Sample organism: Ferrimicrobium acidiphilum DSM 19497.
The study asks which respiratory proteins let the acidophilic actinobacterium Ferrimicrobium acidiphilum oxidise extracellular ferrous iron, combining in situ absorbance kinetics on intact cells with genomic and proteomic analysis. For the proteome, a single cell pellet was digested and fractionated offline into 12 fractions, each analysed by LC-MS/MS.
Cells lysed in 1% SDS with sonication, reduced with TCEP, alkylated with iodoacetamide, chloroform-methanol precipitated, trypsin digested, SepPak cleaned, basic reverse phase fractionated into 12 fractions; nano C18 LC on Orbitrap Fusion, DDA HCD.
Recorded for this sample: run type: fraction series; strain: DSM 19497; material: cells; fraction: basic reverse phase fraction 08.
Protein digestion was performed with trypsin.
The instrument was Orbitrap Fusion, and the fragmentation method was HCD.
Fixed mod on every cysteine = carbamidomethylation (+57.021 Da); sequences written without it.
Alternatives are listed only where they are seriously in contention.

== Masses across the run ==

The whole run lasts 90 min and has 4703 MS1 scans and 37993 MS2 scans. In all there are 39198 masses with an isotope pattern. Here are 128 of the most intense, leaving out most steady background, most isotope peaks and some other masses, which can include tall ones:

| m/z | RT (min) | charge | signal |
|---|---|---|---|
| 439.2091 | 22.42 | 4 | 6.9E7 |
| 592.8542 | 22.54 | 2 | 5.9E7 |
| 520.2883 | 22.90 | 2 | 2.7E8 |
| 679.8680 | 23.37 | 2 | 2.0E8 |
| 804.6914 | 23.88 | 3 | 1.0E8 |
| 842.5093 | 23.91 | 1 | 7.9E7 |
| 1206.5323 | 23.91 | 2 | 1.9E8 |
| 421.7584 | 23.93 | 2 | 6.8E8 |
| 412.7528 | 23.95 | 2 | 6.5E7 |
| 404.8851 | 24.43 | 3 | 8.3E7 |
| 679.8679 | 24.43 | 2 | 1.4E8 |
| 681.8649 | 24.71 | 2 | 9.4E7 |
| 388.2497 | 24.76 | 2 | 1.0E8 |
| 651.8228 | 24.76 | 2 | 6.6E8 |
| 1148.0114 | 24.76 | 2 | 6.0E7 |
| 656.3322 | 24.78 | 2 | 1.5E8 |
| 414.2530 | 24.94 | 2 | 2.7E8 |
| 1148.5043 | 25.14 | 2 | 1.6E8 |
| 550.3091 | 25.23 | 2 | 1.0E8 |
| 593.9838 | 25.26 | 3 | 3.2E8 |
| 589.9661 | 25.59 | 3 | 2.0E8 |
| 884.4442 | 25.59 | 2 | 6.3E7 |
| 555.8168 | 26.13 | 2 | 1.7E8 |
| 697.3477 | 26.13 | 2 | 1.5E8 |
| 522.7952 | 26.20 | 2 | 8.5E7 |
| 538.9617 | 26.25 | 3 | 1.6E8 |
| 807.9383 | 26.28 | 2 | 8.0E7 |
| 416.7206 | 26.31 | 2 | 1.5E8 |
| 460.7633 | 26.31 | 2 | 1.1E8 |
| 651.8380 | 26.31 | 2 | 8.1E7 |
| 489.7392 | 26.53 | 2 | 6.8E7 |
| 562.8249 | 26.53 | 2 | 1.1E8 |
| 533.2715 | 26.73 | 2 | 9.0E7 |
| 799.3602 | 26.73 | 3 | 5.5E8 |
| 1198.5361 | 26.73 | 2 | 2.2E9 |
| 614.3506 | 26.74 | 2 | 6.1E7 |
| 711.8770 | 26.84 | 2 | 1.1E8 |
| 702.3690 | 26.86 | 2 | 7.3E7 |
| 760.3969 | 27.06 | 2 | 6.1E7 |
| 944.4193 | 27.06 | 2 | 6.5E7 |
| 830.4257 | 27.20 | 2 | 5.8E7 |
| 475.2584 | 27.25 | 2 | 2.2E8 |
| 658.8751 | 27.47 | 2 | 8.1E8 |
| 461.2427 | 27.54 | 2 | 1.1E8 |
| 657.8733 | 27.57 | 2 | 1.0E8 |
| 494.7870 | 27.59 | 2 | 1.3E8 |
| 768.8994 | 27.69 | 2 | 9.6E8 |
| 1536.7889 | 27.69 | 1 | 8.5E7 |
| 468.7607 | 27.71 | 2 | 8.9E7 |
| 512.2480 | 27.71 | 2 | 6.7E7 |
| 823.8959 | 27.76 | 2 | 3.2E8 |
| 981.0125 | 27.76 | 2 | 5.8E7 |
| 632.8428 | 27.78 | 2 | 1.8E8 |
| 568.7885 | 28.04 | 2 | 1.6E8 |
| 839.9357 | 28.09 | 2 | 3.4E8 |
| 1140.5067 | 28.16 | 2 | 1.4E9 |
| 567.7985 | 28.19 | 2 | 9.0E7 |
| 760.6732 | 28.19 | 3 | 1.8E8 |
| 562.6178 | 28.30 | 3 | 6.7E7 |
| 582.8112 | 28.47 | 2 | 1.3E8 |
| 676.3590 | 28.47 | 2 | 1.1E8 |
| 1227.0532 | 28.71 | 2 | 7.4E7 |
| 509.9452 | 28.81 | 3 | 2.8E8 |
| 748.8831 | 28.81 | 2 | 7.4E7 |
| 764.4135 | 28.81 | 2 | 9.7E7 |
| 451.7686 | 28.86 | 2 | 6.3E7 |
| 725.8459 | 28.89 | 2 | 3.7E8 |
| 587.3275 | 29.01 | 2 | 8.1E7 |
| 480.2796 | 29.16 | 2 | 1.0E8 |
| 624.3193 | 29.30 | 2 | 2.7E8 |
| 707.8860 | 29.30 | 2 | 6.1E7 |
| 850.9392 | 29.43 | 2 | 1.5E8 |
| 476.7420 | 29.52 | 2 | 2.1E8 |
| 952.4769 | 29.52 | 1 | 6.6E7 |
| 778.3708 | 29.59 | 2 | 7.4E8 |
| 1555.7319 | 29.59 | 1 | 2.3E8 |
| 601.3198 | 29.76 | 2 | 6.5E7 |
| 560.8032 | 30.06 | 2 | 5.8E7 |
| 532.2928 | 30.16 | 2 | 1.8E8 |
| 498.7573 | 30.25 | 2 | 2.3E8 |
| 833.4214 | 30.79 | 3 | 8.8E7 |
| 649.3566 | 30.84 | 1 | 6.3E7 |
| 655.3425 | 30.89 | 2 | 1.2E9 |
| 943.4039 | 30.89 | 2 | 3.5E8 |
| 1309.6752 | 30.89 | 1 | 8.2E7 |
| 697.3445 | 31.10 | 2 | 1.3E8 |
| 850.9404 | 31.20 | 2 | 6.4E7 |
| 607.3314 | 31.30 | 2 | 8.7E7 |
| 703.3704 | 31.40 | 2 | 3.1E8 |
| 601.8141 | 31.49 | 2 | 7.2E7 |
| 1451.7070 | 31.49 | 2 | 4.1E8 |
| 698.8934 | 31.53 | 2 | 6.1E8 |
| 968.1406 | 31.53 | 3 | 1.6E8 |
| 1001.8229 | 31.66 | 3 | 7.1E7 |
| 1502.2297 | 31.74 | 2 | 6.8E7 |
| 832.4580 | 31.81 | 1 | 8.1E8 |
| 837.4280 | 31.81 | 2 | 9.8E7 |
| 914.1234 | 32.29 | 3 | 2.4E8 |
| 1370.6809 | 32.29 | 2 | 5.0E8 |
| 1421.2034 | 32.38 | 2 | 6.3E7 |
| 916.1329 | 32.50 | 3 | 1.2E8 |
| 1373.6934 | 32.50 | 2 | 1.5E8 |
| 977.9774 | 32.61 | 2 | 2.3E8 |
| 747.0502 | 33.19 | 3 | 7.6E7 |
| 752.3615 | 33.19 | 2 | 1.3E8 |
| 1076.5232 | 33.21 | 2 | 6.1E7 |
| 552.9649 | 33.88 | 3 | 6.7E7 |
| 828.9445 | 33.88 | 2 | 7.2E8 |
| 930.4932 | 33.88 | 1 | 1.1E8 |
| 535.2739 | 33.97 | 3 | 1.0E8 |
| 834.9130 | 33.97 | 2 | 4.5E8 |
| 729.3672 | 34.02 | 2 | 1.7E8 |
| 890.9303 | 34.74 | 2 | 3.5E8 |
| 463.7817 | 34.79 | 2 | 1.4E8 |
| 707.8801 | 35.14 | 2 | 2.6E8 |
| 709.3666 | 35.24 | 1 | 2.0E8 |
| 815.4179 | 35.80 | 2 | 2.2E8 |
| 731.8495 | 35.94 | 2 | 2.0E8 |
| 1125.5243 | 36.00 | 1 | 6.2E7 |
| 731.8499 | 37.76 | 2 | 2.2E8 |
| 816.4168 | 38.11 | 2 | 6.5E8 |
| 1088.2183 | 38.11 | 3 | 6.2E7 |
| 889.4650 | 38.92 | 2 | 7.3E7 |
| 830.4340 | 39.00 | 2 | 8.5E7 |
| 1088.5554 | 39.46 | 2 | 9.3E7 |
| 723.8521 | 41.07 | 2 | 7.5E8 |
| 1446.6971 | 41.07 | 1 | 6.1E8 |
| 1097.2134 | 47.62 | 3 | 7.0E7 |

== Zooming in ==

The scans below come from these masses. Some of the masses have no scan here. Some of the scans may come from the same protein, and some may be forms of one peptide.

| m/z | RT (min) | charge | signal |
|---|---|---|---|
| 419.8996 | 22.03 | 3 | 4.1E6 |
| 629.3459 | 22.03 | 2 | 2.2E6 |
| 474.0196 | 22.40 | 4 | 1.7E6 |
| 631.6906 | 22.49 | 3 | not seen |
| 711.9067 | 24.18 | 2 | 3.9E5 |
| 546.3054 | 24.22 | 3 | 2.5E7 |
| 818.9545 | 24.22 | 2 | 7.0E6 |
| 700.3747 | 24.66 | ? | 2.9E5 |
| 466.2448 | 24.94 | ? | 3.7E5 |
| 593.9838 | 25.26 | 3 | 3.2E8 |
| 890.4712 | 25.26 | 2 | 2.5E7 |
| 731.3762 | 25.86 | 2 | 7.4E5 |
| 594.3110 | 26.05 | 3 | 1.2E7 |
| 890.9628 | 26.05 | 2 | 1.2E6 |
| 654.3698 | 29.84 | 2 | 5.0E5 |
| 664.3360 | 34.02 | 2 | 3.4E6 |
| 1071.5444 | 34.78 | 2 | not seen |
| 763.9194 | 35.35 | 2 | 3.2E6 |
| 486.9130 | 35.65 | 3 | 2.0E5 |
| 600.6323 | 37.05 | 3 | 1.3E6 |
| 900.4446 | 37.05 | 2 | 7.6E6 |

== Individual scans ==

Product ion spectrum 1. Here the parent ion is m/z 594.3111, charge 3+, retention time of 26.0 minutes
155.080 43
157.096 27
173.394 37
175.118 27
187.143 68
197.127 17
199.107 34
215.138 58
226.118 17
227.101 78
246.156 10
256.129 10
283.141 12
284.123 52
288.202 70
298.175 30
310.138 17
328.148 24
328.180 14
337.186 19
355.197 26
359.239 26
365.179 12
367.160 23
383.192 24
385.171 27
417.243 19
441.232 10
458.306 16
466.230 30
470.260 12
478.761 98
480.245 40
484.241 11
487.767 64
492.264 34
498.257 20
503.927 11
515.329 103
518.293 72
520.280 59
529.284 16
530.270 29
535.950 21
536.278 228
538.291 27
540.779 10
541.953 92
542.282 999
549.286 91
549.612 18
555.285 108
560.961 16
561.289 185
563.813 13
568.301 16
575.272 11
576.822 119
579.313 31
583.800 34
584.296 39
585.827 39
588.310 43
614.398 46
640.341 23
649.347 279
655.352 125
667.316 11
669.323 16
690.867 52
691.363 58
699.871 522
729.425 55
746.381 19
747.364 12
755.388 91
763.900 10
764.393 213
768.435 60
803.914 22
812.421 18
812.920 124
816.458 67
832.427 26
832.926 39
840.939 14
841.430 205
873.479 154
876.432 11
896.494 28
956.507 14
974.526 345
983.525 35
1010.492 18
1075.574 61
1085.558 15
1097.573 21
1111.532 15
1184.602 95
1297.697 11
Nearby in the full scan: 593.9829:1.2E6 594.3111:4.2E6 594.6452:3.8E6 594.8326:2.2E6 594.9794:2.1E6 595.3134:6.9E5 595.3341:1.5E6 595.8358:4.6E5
Likeliest peptide: VGPQ[Deamidated]TISNSQLHTELR
P(correct): 98%
Protein: Foldase protein PrsA (prsA, A0A0D8FUV8)
Identified fragments:
m/z 155.080: internal GP
m/z 157.096: b2
m/z 175.118: y1
m/z 187.143: internal TI-CO
m/z 197.127: internal TI-H2O
m/z 199.107: internal PQ[Deamidated]-CO
m/z 215.138: internal TI
m/z 227.101: internal PQ[Deamidated]
m/z 284.123: internal GPQ[Deamidated]
m/z 288.202: y2
m/z 310.138: internal PQ[Deamidated]T-H2O
m/z 328.148: internal PQ[Deamidated]T
m/z 328.180: y5++
m/z 355.197: a4
m/z 365.179: b4-H2O
m/z 383.192: b4
m/z 385.171: internal GPQ[Deamidated]T
m/z 417.243: y3
m/z 441.232: internal PQ[Deamidated]TI
m/z 466.230: b5-H2O
m/z 484.241: b5
m/z 492.264: y8++
m/z 518.293: y4
m/z 540.779: y9-NH3++
m/z 542.282: y14+++
m/z 549.286: y9++
m/z 561.289: y15+++
m/z 579.313: b6-H2O
m/z 583.800: y10-H2O++
m/z 584.296: y10-NH3++
m/z 588.310: precursor-H2O+++
m/z 640.341: y11-H2O++
m/z 649.347: y11++
m/z 655.352: y5
m/z 690.867: y12-H2O++
m/z 691.363: y12-NH3++
m/z 699.871: y12++
m/z 747.364: b14++
m/z 755.388: y13-H2O++
m/z 764.393: y13++
m/z 768.435: y6
m/z 803.914: b15++
m/z 812.920: y14++
m/z 832.427: y15-H2O++
m/z 832.926: y15-H2O++ iso1
m/z 841.430: y15++
m/z 896.494: y7
m/z 983.525: y8
m/z 1097.573: y9
m/z 1184.602: y10
m/z 1297.697: y11

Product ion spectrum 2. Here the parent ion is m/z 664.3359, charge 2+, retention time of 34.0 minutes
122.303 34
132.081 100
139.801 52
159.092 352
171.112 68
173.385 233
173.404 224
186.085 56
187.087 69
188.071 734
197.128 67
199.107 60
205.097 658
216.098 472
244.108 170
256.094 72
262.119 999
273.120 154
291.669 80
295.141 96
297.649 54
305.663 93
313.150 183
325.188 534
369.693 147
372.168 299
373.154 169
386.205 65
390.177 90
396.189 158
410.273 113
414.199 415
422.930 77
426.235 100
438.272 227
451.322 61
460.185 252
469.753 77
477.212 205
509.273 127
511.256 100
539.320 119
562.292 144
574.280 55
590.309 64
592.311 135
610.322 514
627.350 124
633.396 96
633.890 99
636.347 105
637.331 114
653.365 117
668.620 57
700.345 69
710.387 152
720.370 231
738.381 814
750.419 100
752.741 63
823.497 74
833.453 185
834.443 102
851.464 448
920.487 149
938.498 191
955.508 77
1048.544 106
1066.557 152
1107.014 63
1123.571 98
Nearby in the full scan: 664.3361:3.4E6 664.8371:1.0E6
Likeliest peptide: TPSQPVQISQGW
P(correct): 80%
Close rivals: PTSQPVQISQGW 15%
The peaks leave doubt about the order of one residue pair.
Protein: Foldase protein PrsA (prsA, A0A0D8FUV8), if the peptide is right
Identified fragments (first sequence):
m/z 159.092: Imm-W
m/z 171.112: a2
m/z 187.087: y1-H2O
m/z 197.128: internal PV
m/z 199.107: b2
m/z 205.097: y1
m/z 216.098: internal SQ
m/z 244.108: y2-H2O
m/z 262.119: y2
m/z 273.120: internal SQG
m/z 295.141: internal PSQ-H2O
m/z 313.150: internal PSQ
m/z 325.188: internal QPV
m/z 372.168: y3-H2O
m/z 373.154: y3-NH3
m/z 386.205: a4
m/z 390.177: y3
m/z 396.189: b4-H2O
m/z 414.199: b4
m/z 438.272: internal PVQI
m/z 460.185: y4-NH3
m/z 477.212: y4
m/z 509.273: internal PSQPV
m/z 511.256: b5
m/z 592.311: b6-H2O
m/z 610.322: b6
m/z 637.331: internal PSQPVQ
m/z 653.365: internal PVQISQ
m/z 700.345: y6-H2O
m/z 710.387: a7
m/z 720.370: b7-H2O
m/z 738.381: b7
m/z 833.453: b8-H2O
m/z 834.443: b8-NH3
m/z 851.464: b8
m/z 920.487: b9-H2O
m/z 938.498: b9
m/z 1048.544: b10-H2O
m/z 1066.557: b10
m/z 1123.571: b11

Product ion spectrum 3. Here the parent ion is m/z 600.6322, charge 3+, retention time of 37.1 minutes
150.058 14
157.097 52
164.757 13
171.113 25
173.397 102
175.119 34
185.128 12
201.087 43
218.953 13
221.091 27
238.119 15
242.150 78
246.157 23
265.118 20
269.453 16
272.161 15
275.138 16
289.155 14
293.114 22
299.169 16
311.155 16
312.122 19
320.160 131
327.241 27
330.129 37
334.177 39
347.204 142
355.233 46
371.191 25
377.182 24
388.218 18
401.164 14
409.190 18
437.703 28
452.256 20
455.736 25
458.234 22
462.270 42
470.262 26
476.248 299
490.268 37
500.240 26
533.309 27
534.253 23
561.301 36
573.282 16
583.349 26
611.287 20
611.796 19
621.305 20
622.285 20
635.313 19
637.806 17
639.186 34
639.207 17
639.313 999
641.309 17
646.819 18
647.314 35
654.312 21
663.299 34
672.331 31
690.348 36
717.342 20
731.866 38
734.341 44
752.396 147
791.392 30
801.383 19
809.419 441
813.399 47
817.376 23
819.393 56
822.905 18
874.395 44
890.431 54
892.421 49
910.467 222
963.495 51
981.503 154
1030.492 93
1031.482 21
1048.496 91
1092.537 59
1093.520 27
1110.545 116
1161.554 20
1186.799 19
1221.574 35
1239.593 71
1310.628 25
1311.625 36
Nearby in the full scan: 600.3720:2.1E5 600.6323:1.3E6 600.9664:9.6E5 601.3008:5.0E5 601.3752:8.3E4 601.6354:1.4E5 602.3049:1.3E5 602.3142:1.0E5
Likeliest peptide: GVYGLAEEATGIYETAR
P(correct): 99%
Protein: Cysteine desulfurase (sufS, A0A0D8FY97)
Identified fragments:
m/z 157.097: b2
m/z 171.113: internal GL
m/z 175.119: y1
m/z 185.128: internal LA
m/z 201.087: internal AE
m/z 221.091: internal YG
m/z 242.150: internal GLA
m/z 246.157: y2
m/z 265.118: internal YE-CO
m/z 272.161: internal TGI
m/z 293.114: internal YE
m/z 311.155: y5-H2O++
m/z 312.122: internal AEE-H2O
m/z 320.160: b3
m/z 330.129: internal AEE
m/z 334.177: internal YGL
m/z 347.204: y3
m/z 371.191: internal GLAE
m/z 377.182: b4
m/z 455.736: y8++
m/z 458.234: y4-H2O
m/z 462.270: a5
m/z 476.248: y4
m/z 490.268: b5
m/z 533.309: a6
m/z 561.301: b6
m/z 611.287: y11-H2O++
m/z 621.305: y5-H2O
m/z 622.285: y5-NH3
m/z 639.313: y5
m/z 672.331: b7-H2O
m/z 690.348: b7
m/z 731.866: y14-H2O++
m/z 752.396: y6
m/z 791.392: a8
m/z 801.383: b8-H2O
m/z 809.419: y7
m/z 813.399: y15-H2O++
m/z 819.393: b8
m/z 890.431: b9
m/z 910.467: y8
m/z 963.495: y9-H2O
m/z 981.503: y9
m/z 1030.492: b11-H2O
m/z 1048.496: b11
m/z 1092.537: y10-H2O
m/z 1093.520: y10-NH3
m/z 1110.545: y10
m/z 1221.574: y11-H2O
m/z 1239.593: y11
m/z 1310.628: y12
m/z 1311.625: y12 iso1

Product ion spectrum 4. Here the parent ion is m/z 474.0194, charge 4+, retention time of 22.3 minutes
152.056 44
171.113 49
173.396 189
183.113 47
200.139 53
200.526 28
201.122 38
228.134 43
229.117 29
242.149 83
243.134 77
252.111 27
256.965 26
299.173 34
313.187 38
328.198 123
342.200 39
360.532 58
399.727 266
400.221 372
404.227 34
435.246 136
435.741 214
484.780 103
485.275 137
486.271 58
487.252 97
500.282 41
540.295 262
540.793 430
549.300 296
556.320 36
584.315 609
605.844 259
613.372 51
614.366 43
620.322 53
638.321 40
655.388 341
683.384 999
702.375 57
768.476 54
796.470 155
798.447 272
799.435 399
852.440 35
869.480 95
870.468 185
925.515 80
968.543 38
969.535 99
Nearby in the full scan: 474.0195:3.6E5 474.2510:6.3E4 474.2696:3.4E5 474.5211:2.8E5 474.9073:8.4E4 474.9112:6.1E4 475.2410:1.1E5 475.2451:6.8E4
Likeliest peptide: VRDVGGVIQ[Deamidated]VAPSKGPGQK
P(correct): 45%
Close rivals: VRDVGGVIQVAPSKGPGQ[Deamidated]K 45%
These differ only in where the modification sits.
Protein: Foldase protein PrsA (prsA, A0A0D8FUV8)
Identified fragments (first sequence):
m/z 171.113: internal VA
m/z 201.122: internal Q[Deamidated]V-CO
m/z 229.117: internal Q[Deamidated]V
m/z 243.134: internal IQ[Deamidated]
m/z 299.173: y6-NH3++
m/z 313.187: internal PSK
m/z 342.200: b7++
m/z 399.727: y8++
m/z 404.227: y12+++
m/z 435.246: y9++
m/z 484.780: y10++
m/z 486.271: y5
m/z 540.295: b17+++
m/z 540.793: y11-NH3++
m/z 549.300: y11++
m/z 556.320: a6
m/z 584.315: b6
m/z 605.844: y12++
m/z 614.366: y6
m/z 655.388: y13++
m/z 683.384: b7
m/z 768.476: a8
m/z 796.470: b8
m/z 798.447: y8
m/z 869.480: y9
m/z 925.515: b9
m/z 968.543: y10

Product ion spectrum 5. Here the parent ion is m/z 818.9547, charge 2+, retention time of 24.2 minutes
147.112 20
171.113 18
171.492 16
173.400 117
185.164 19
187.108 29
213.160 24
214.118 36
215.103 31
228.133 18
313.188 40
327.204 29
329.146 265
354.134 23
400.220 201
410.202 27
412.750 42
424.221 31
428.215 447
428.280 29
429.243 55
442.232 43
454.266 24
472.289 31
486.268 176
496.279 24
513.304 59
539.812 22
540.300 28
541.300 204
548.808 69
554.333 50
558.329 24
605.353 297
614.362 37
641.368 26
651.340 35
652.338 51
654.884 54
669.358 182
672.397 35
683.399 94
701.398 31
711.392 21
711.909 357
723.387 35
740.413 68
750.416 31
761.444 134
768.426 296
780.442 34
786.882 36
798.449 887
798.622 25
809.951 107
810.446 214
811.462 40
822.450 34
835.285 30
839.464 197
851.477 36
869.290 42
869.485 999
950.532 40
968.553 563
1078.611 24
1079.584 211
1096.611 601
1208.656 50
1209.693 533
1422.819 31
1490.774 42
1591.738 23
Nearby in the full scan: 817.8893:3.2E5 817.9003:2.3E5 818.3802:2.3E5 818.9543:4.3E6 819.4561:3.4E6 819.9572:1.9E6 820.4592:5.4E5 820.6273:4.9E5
Likeliest peptide: DVGGVIQVAPSKGPGQK
P(correct): 99%
Protein: Foldase protein PrsA (prsA, A0A0D8FUV8)
Identified fragments:
m/z 147.112: y1
m/z 171.113: internal VA
m/z 185.164: internal VI-CO
m/z 187.108: a2
m/z 213.160: internal VI
m/z 214.118: internal VGG
m/z 215.103: b2
m/z 228.133: internal QV
m/z 313.188: internal PSK
m/z 327.204: internal GGVI
m/z 329.146: b4
m/z 400.220: a5
m/z 410.202: b5-H2O
m/z 428.215: b5
m/z 429.243: y4
m/z 486.268: y5
m/z 513.304: a6
m/z 540.300: y11-NH3++
m/z 541.300: b6
m/z 548.808: y11++
m/z 605.353: y12++
m/z 614.362: y6
m/z 651.340: b7-H2O
m/z 652.338: b7-NH3
m/z 654.884: y13++
m/z 669.358: b7
m/z 683.399: y14++
m/z 701.398: y7
m/z 711.909: y15++
m/z 750.416: b8-H2O
m/z 761.444: y16++
m/z 768.426: b8
m/z 780.442: y8-H2O
m/z 798.449: y8
m/z 809.951: precursor-H2O++
m/z 810.446: precursor-NH3++
m/z 839.464: b9
m/z 851.477: y9-H2O
m/z 869.485: y9
m/z 968.553: y10
m/z 1078.611: y11-H2O
m/z 1079.584: y11-NH3
m/z 1096.611: y11
m/z 1208.656: b13
m/z 1209.693: y12
m/z 1422.819: y15

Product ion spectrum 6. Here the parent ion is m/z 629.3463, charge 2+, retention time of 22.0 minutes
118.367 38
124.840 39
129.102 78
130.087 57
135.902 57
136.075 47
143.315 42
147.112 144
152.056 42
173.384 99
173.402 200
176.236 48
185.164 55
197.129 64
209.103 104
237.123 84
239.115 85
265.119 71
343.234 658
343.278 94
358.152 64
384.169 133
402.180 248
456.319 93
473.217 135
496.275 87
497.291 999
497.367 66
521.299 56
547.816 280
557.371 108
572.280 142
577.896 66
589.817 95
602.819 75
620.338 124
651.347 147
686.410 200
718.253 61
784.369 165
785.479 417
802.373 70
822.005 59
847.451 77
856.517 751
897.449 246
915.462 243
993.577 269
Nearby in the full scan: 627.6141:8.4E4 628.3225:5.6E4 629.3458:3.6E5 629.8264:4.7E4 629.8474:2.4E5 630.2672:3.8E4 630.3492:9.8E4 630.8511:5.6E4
Likeliest peptide: YTHAVETLPVK
P(correct): 99%
Protein: Foldase protein PrsA (prsA, A0A0D8FUV8)
Identified fragments:
m/z 129.102: y1-H2O
m/z 130.087: y1-NH3
m/z 136.075: Imm-Y
m/z 147.112: y1
m/z 197.129: internal PV
m/z 209.103: internal HA
m/z 237.123: a2
m/z 239.115: internal TH
m/z 265.119: b2
m/z 343.234: y3
m/z 384.169: b3-H2O
m/z 402.180: b3
m/z 456.319: y4
m/z 473.217: b4
m/z 497.291: y9++
m/z 547.816: y10++
m/z 557.371: y5
m/z 572.280: b5
m/z 620.338: precursor-H2O++
m/z 686.410: y6
m/z 784.369: b7-H2O
m/z 785.479: y7
m/z 802.373: b7
m/z 856.517: y8
m/z 897.449: b8-H2O
m/z 915.462: b8
m/z 993.577: y9

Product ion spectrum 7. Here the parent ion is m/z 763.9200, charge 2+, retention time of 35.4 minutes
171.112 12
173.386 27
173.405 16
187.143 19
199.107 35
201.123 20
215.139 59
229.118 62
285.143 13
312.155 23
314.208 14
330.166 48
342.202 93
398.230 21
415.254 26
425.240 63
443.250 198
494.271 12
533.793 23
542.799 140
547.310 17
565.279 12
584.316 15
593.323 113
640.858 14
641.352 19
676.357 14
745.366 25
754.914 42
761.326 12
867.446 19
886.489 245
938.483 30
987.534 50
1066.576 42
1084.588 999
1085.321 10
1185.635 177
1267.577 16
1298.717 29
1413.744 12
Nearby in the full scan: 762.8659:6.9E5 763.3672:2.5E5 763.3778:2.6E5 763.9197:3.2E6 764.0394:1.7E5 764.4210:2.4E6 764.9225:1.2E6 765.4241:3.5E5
Likeliest peptide: LN[Deamidated]ITPTPLESQ[Deamidated]LAK
P(correct): 99%
Protein: Foldase protein PrsA (prsA, A0A0D8FUV8)
Identified fragments:
m/z 171.112: internal TP-CO
m/z 187.143: internal IT-CO
m/z 199.107: internal TP
m/z 201.123: a2
m/z 215.139: internal IT
m/z 229.118: b2
m/z 312.155: internal N[Deamidated]IT-H2O
m/z 314.208: a3
m/z 330.166: internal N[Deamidated]IT
m/z 342.202: b3
m/z 415.254: a4
m/z 425.240: b4-H2O
m/z 443.250: b4
m/z 494.271: y9++
m/z 533.793: y10-H2O++
m/z 542.799: y10++
m/z 547.310: y5
m/z 584.316: y11-H2O++
m/z 593.323: y11++
m/z 640.858: y12-H2O++
m/z 641.352: b6
m/z 676.357: y6
m/z 754.914: precursor-H2O++
m/z 886.489: y8
m/z 987.534: y9
m/z 1066.576: y10-H2O
m/z 1084.588: y10
m/z 1185.635: y11
m/z 1298.717: y12
m/z 1413.744: y13

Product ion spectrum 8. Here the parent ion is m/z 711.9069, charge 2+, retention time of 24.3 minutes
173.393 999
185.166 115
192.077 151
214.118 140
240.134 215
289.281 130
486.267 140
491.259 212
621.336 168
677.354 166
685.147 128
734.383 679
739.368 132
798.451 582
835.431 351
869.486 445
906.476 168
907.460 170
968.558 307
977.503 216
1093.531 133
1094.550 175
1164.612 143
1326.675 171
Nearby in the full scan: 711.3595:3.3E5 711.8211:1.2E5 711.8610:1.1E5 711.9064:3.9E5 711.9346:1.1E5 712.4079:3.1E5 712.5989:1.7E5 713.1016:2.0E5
Compared with scan 5, this peptide measures about 214.10 Da lighter. Shared peaks include that scan's y5, y8, y9 and y10. Shifted by that mass: that scan's b5 to 214.118 (b3 here).
Likeliest peptide: GGVIQVAPSKGPGQK
P(correct): 90%
Protein: Foldase protein PrsA (prsA, A0A0D8FUV8)
Identified fragments:
m/z 214.118: b3
m/z 486.267: y5
m/z 798.451: y8
m/z 869.486: y9
m/z 968.558: y10

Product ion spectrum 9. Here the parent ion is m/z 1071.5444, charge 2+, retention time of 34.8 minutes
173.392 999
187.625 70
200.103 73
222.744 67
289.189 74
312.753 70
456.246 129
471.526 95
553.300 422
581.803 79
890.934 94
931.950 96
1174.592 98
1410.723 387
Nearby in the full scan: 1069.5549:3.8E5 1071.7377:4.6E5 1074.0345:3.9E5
Likeliest peptide: AQITSTEPFLSGDLQPPPDK with an M+1 precursor
P(correct): 60%
Protein: 3-phosphoshikimate 1-carboxyvinyltransferase (aroA1, A0A0D8FSU7), if the peptide is right
Identified fragments:
m/z 200.103: b2
m/z 456.246: y4
m/z 553.300: y5
m/z 1410.723: y13

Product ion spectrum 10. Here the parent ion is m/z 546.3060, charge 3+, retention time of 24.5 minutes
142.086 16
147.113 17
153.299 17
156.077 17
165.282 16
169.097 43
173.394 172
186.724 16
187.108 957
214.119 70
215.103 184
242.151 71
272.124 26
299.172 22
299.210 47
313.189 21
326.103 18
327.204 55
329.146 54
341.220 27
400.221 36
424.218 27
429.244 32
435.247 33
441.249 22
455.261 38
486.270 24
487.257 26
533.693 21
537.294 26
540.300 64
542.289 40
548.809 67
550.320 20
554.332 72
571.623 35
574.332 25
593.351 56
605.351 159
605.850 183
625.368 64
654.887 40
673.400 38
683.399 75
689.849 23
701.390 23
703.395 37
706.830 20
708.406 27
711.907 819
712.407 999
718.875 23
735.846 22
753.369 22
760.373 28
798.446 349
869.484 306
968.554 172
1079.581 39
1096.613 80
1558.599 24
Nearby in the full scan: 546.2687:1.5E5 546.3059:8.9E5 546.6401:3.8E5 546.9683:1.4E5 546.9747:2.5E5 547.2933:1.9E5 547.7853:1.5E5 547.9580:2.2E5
The same neutral mass as scan 5, in a different charge state and at about the same time. Shared peaks include that scan's y9, y10, y11, y11++, y12++, y13++, y14++ and y15++.
Likeliest peptide: DVGGVIQVAPSKGPGQK
P(correct): 99%
Protein: Foldase protein PrsA (prsA, A0A0D8FUV8)
Identified fragments:
m/z 147.113: y1
m/z 169.097: internal AP
m/z 187.108: a2
m/z 214.119: internal VGG
m/z 215.103: b2
m/z 242.151: internal IQ
m/z 272.124: b3
m/z 299.172: y6-NH3++
m/z 313.189: internal PSK
m/z 327.204: internal GGVI
m/z 329.146: b4
m/z 341.220: internal VIQ
m/z 429.244: y4
m/z 435.247: y9++
m/z 486.270: y5
m/z 540.300: precursor-H2O+++
m/z 548.809: y11++
m/z 605.351: y12++
m/z 605.850: y12++ iso1
m/z 654.887: y13++
m/z 683.399: y14++
m/z 701.390: y7
m/z 703.395: y15-NH3++
m/z 711.907: y15++
m/z 712.407: y15++ iso1
m/z 798.446: y8
m/z 869.484: y9
m/z 968.554: y10
m/z 1079.581: y11-NH3
m/z 1096.613: y11

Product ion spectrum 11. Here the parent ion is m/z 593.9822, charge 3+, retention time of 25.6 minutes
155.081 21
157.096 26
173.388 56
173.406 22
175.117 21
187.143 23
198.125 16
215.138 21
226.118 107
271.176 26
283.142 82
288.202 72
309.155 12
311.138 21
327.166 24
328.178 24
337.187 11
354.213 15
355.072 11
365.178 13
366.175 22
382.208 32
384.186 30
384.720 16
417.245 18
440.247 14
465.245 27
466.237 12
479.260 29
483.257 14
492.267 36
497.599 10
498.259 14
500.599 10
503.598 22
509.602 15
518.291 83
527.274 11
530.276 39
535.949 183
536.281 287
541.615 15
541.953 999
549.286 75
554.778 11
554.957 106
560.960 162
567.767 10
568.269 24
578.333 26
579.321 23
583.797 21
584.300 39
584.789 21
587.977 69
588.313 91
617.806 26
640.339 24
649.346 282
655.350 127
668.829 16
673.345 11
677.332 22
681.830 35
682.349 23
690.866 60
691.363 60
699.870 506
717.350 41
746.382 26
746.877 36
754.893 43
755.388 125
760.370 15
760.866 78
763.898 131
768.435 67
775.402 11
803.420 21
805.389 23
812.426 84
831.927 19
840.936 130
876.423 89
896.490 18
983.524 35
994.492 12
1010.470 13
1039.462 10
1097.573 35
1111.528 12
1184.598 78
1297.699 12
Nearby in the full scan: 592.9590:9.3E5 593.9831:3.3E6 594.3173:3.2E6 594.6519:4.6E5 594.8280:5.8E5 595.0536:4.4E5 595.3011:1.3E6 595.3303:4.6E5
Against scan 1, this peptide measures about 0.99 Da lighter. The peaks in common include that scan's y7, y8, y8++, y9, y9++, y10, y11++ and y12++. Moved by the same mass, divided by the ion's charge: that scan's b4 to 382.208, b5 to 483.257, b14++ to 746.877, b15++ to 803.420, y13++ to 763.898.
Likeliest peptide: VGPQTISNSQLHTELR
P(correct): 99%
Protein: Foldase protein PrsA (prsA, A0A0D8FUV8)
Identified fragments:
m/z 155.081: internal GP
m/z 157.096: b2
m/z 175.117: y1
m/z 187.143: internal TI-CO
m/z 198.125: internal PQ-CO
m/z 215.138: internal TI
m/z 226.118: internal PQ
m/z 271.176: y2-NH3
m/z 283.142: internal GPQ
m/z 288.202: y2
m/z 309.155: internal PQT-H2O
m/z 327.166: internal PQT
m/z 328.178: y5++
m/z 354.213: a4
m/z 365.178: b4-NH3
m/z 382.208: b4
m/z 384.186: internal GPQT
m/z 384.720: y6++
m/z 417.245: y3
m/z 440.247: internal PQTI
m/z 465.245: b5-H2O
m/z 466.237: internal SQLH
m/z 483.257: b5
m/z 492.267: y8++
m/z 509.602: y13+++
m/z 518.291: y4
m/z 541.953: y14+++
m/z 549.286: y9++
m/z 560.960: y15+++
m/z 578.333: b6-H2O
m/z 583.797: y10-H2O++
m/z 587.977: precursor-H2O+++
m/z 588.313: precursor-NH3+++
m/z 640.339: y11-H2O++
m/z 649.346: y11++
m/z 655.350: y5
m/z 673.345: b13-H2O++
m/z 682.349: b13++
m/z 690.866: y12-H2O++
m/z 691.363: y12-NH3++
m/z 699.870: y12++
m/z 746.877: b14++
m/z 754.893: y13-H2O++
m/z 755.388: y13-NH3++
m/z 763.898: y13++
m/z 768.435: y6
m/z 803.420: b15++
m/z 812.426: y14++
m/z 831.927: y15-H2O++
m/z 840.936: y15++
m/z 896.490: y7
m/z 983.524: y8
m/z 994.492: b10-H2O
m/z 1097.573: y9
m/z 1184.598: y10

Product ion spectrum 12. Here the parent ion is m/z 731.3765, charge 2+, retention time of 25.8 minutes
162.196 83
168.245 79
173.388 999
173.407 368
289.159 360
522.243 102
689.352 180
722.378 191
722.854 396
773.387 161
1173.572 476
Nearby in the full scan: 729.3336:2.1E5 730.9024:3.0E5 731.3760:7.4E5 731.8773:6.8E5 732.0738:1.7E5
Likeliest peptide: RLPYQDLATDGGR
P(correct): 60%
Protein: Phosphoribosylamine--glycine ligase (purD, A0A0D8FVE0), if the peptide is right
Identified fragments:
m/z 289.159: y3
m/z 689.352: y7
m/z 722.378: precursor-H2O++
m/z 722.854: precursor-NH3++
m/z 773.387: b6
m/z 1173.572: b10

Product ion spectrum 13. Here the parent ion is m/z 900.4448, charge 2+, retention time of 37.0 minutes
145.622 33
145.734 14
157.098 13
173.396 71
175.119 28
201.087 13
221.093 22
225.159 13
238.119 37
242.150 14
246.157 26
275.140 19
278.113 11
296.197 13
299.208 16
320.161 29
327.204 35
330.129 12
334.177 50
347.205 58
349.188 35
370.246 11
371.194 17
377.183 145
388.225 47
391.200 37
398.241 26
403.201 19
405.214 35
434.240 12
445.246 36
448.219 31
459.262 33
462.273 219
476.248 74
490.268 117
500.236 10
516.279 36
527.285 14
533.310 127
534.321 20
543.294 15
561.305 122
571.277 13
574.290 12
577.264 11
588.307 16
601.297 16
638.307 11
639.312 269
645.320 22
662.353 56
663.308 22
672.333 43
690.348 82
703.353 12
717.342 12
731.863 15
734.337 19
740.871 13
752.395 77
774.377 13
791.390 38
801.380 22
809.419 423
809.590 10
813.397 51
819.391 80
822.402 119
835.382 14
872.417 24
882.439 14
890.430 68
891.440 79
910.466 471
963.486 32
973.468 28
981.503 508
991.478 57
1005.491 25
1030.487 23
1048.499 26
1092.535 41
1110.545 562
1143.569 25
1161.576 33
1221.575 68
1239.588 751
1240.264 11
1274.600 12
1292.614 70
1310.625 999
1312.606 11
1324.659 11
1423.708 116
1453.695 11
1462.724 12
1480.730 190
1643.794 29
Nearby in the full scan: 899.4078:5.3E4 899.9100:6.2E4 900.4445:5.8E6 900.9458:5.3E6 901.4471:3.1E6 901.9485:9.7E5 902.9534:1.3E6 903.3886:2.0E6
Same neutral mass as scan 3, at another charge and at about the same time. Shared peaks include that scan's y5, y6, y7, y8, y9, y10, y11 and y12.
Likeliest peptide: GVYGLAEEATGIYETAR
P(correct): 99%
Protein: Cysteine desulfurase (sufS, A0A0D8FY97)
Identified fragments:
m/z 157.098: b2
m/z 175.119: y1
m/z 201.087: internal AE
m/z 221.093: internal YG
m/z 242.150: internal GLA
m/z 246.157: y2
m/z 320.161: b3
m/z 330.129: internal AEE
m/z 334.177: internal YGL
m/z 347.205: y3
m/z 349.188: a4
m/z 371.194: internal GLAE
m/z 377.183: b4
m/z 405.214: internal YGLA
m/z 462.273: a5
m/z 476.248: y4
m/z 490.268: b5
m/z 533.310: a6
m/z 543.294: b6-H2O
m/z 561.305: b6
m/z 639.312: y5
m/z 662.353: a7
m/z 672.333: b7-H2O
m/z 690.348: b7
m/z 703.353: y13-H2O++
m/z 731.863: y14-H2O++
m/z 740.871: y14++
m/z 752.395: y6
m/z 801.380: b8-H2O
m/z 809.419: y7
m/z 813.397: y15-H2O++
m/z 819.391: b8
m/z 822.402: y15++
m/z 872.417: b9-H2O
m/z 890.430: b9
m/z 891.440: precursor-H2O++
m/z 910.466: y8
m/z 963.486: y9-H2O
m/z 973.468: b10-H2O
m/z 981.503: y9
m/z 991.478: b10
m/z 1030.487: b11-H2O
m/z 1048.499: b11
m/z 1092.535: y10-H2O
m/z 1110.545: y10
m/z 1143.569: b12-H2O
m/z 1161.576: b12
m/z 1221.575: y11-H2O
m/z 1239.588: y11
m/z 1292.614: y12-H2O
m/z 1310.625: y12
m/z 1423.708: y13
m/z 1453.695: b14
m/z 1462.724: y14-H2O
m/z 1480.730: y14
m/z 1643.794: y15

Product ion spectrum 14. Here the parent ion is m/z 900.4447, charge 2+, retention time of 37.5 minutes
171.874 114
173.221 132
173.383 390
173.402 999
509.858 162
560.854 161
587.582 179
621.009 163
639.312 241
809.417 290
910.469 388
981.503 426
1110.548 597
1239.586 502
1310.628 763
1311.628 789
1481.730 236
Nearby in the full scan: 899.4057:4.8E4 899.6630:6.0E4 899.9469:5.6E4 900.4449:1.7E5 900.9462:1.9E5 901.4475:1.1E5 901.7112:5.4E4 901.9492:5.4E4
The same neutral mass as scan 3, at another charge and at about the same time. Shared peaks include scan 3's y5, y7, y8, y9, y10, y11 and y12.
Likeliest peptide: GVYGLAEEATGIYETAR
P(correct): 90%
Protein: Cysteine desulfurase (sufS, A0A0D8FY97)
Identified fragments:
m/z 639.312: y5
m/z 809.417: y7
m/z 910.469: y8
m/z 981.503: y9
m/z 1110.548: y10
m/z 1239.586: y11
m/z 1310.628: y12
m/z 1311.628: y12 iso1

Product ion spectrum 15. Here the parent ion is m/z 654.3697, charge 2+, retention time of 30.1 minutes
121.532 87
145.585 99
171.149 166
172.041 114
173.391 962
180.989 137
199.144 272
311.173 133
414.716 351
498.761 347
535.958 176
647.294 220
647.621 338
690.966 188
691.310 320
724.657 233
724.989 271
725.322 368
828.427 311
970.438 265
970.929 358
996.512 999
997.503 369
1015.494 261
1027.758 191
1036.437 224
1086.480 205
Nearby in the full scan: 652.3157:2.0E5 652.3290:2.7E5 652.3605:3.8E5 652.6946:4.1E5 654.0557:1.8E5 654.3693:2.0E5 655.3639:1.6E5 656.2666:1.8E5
Likeliest peptide: VVLPAPIADQER
P(correct): 90%
Protein: UvrABC system protein C (uvrC, A0A0D8FUS6)
Identified fragments:
m/z 171.149: a2
m/z 199.144: b2
m/z 414.716: y7++
m/z 498.761: y9++
m/z 828.427: y7
m/z 996.512: y9

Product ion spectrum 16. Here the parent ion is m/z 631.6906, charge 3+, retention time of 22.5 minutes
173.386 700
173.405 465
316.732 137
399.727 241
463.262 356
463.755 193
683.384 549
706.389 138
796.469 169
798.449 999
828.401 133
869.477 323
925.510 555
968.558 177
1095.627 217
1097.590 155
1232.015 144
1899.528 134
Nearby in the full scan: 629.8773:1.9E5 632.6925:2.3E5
Against scan 10, the neutral mass is about 256.15 Da heavier. Recurring here: scan 10's y8, y9 and y10.
Likeliest peptide: VRDVGGVIQ[Deamidated]VAPSKGPGQK
P(correct): 90%
Protein: Foldase protein PrsA (prsA, A0A0D8FUV8)
Identified fragments:
m/z 399.727: y8++
m/z 463.262: b9++
m/z 683.384: b7
m/z 796.469: b8
m/z 798.449: y8
m/z 869.477: y9
m/z 925.510: b9
m/z 968.558: y10
m/z 1095.627: b11
m/z 1097.590: y11

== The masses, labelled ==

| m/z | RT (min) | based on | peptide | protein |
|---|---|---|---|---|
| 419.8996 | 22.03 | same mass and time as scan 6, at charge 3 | YTHAVETLPVK | prsA |
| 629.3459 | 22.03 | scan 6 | YTHAVETLPVK | prsA |
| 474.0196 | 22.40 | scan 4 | VRDVGGVIQ[Deamidated]VAPSKGPGQK (site uncertain) | prsA |
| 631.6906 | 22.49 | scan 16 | VRDVGGVIQ[Deamidated]VAPSKGPGQK | prsA |
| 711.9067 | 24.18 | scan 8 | GGVIQVAPSKGPGQK | prsA |
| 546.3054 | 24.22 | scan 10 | DVGGVIQVAPSKGPGQK | prsA |
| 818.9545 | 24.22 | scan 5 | DVGGVIQVAPSKGPGQK | prsA |
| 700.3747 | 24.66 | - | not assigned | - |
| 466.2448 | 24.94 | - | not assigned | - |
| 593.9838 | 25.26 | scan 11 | VGPQTISNSQLHTELR | prsA |
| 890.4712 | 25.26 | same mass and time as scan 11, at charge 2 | VGPQTISNSQLHTELR | prsA |
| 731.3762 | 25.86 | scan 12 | RLPYQDLATDGGR (uncertain) | purD, if the peptide is right |
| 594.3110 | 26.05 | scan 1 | VGPQ[Deamidated]TISNSQLHTELR | prsA |
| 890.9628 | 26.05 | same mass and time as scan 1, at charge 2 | VGPQ[Deamidated]TISNSQLHTELR | prsA |
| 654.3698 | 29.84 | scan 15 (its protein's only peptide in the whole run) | VVLPAPIADQER | uvrC (rests on one peptide) |
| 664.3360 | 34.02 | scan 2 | TPSQPVQISQGW (uncertain) | prsA, if the peptide is right |
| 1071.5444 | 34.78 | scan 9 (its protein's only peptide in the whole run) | AQITSTEPFLSGDLQPPPDK with an M+1 precursor (uncertain) | aroA1, if the peptide is right (rests on one peptide) |
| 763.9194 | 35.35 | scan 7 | LN[Deamidated]ITPTPLESQ[Deamidated]LAK | prsA |
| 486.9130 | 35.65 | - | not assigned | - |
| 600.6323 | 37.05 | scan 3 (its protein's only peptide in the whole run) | GVYGLAEEATGIYETAR | sufS (rests on one peptide) |
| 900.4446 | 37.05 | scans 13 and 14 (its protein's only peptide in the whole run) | GVYGLAEEATGIYETAR | sufS (rests on one peptide) |

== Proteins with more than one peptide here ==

- Scans 1, 4, 5, 6, 7, 8, 10, 11 and 16: 6 peptides of Foldase protein PrsA (prsA, A0A0D8FUV8). These scans cover residues 29-44, 96-109, 233-243 and 309-327 of its 339 residues. Scan 2 may belong here too.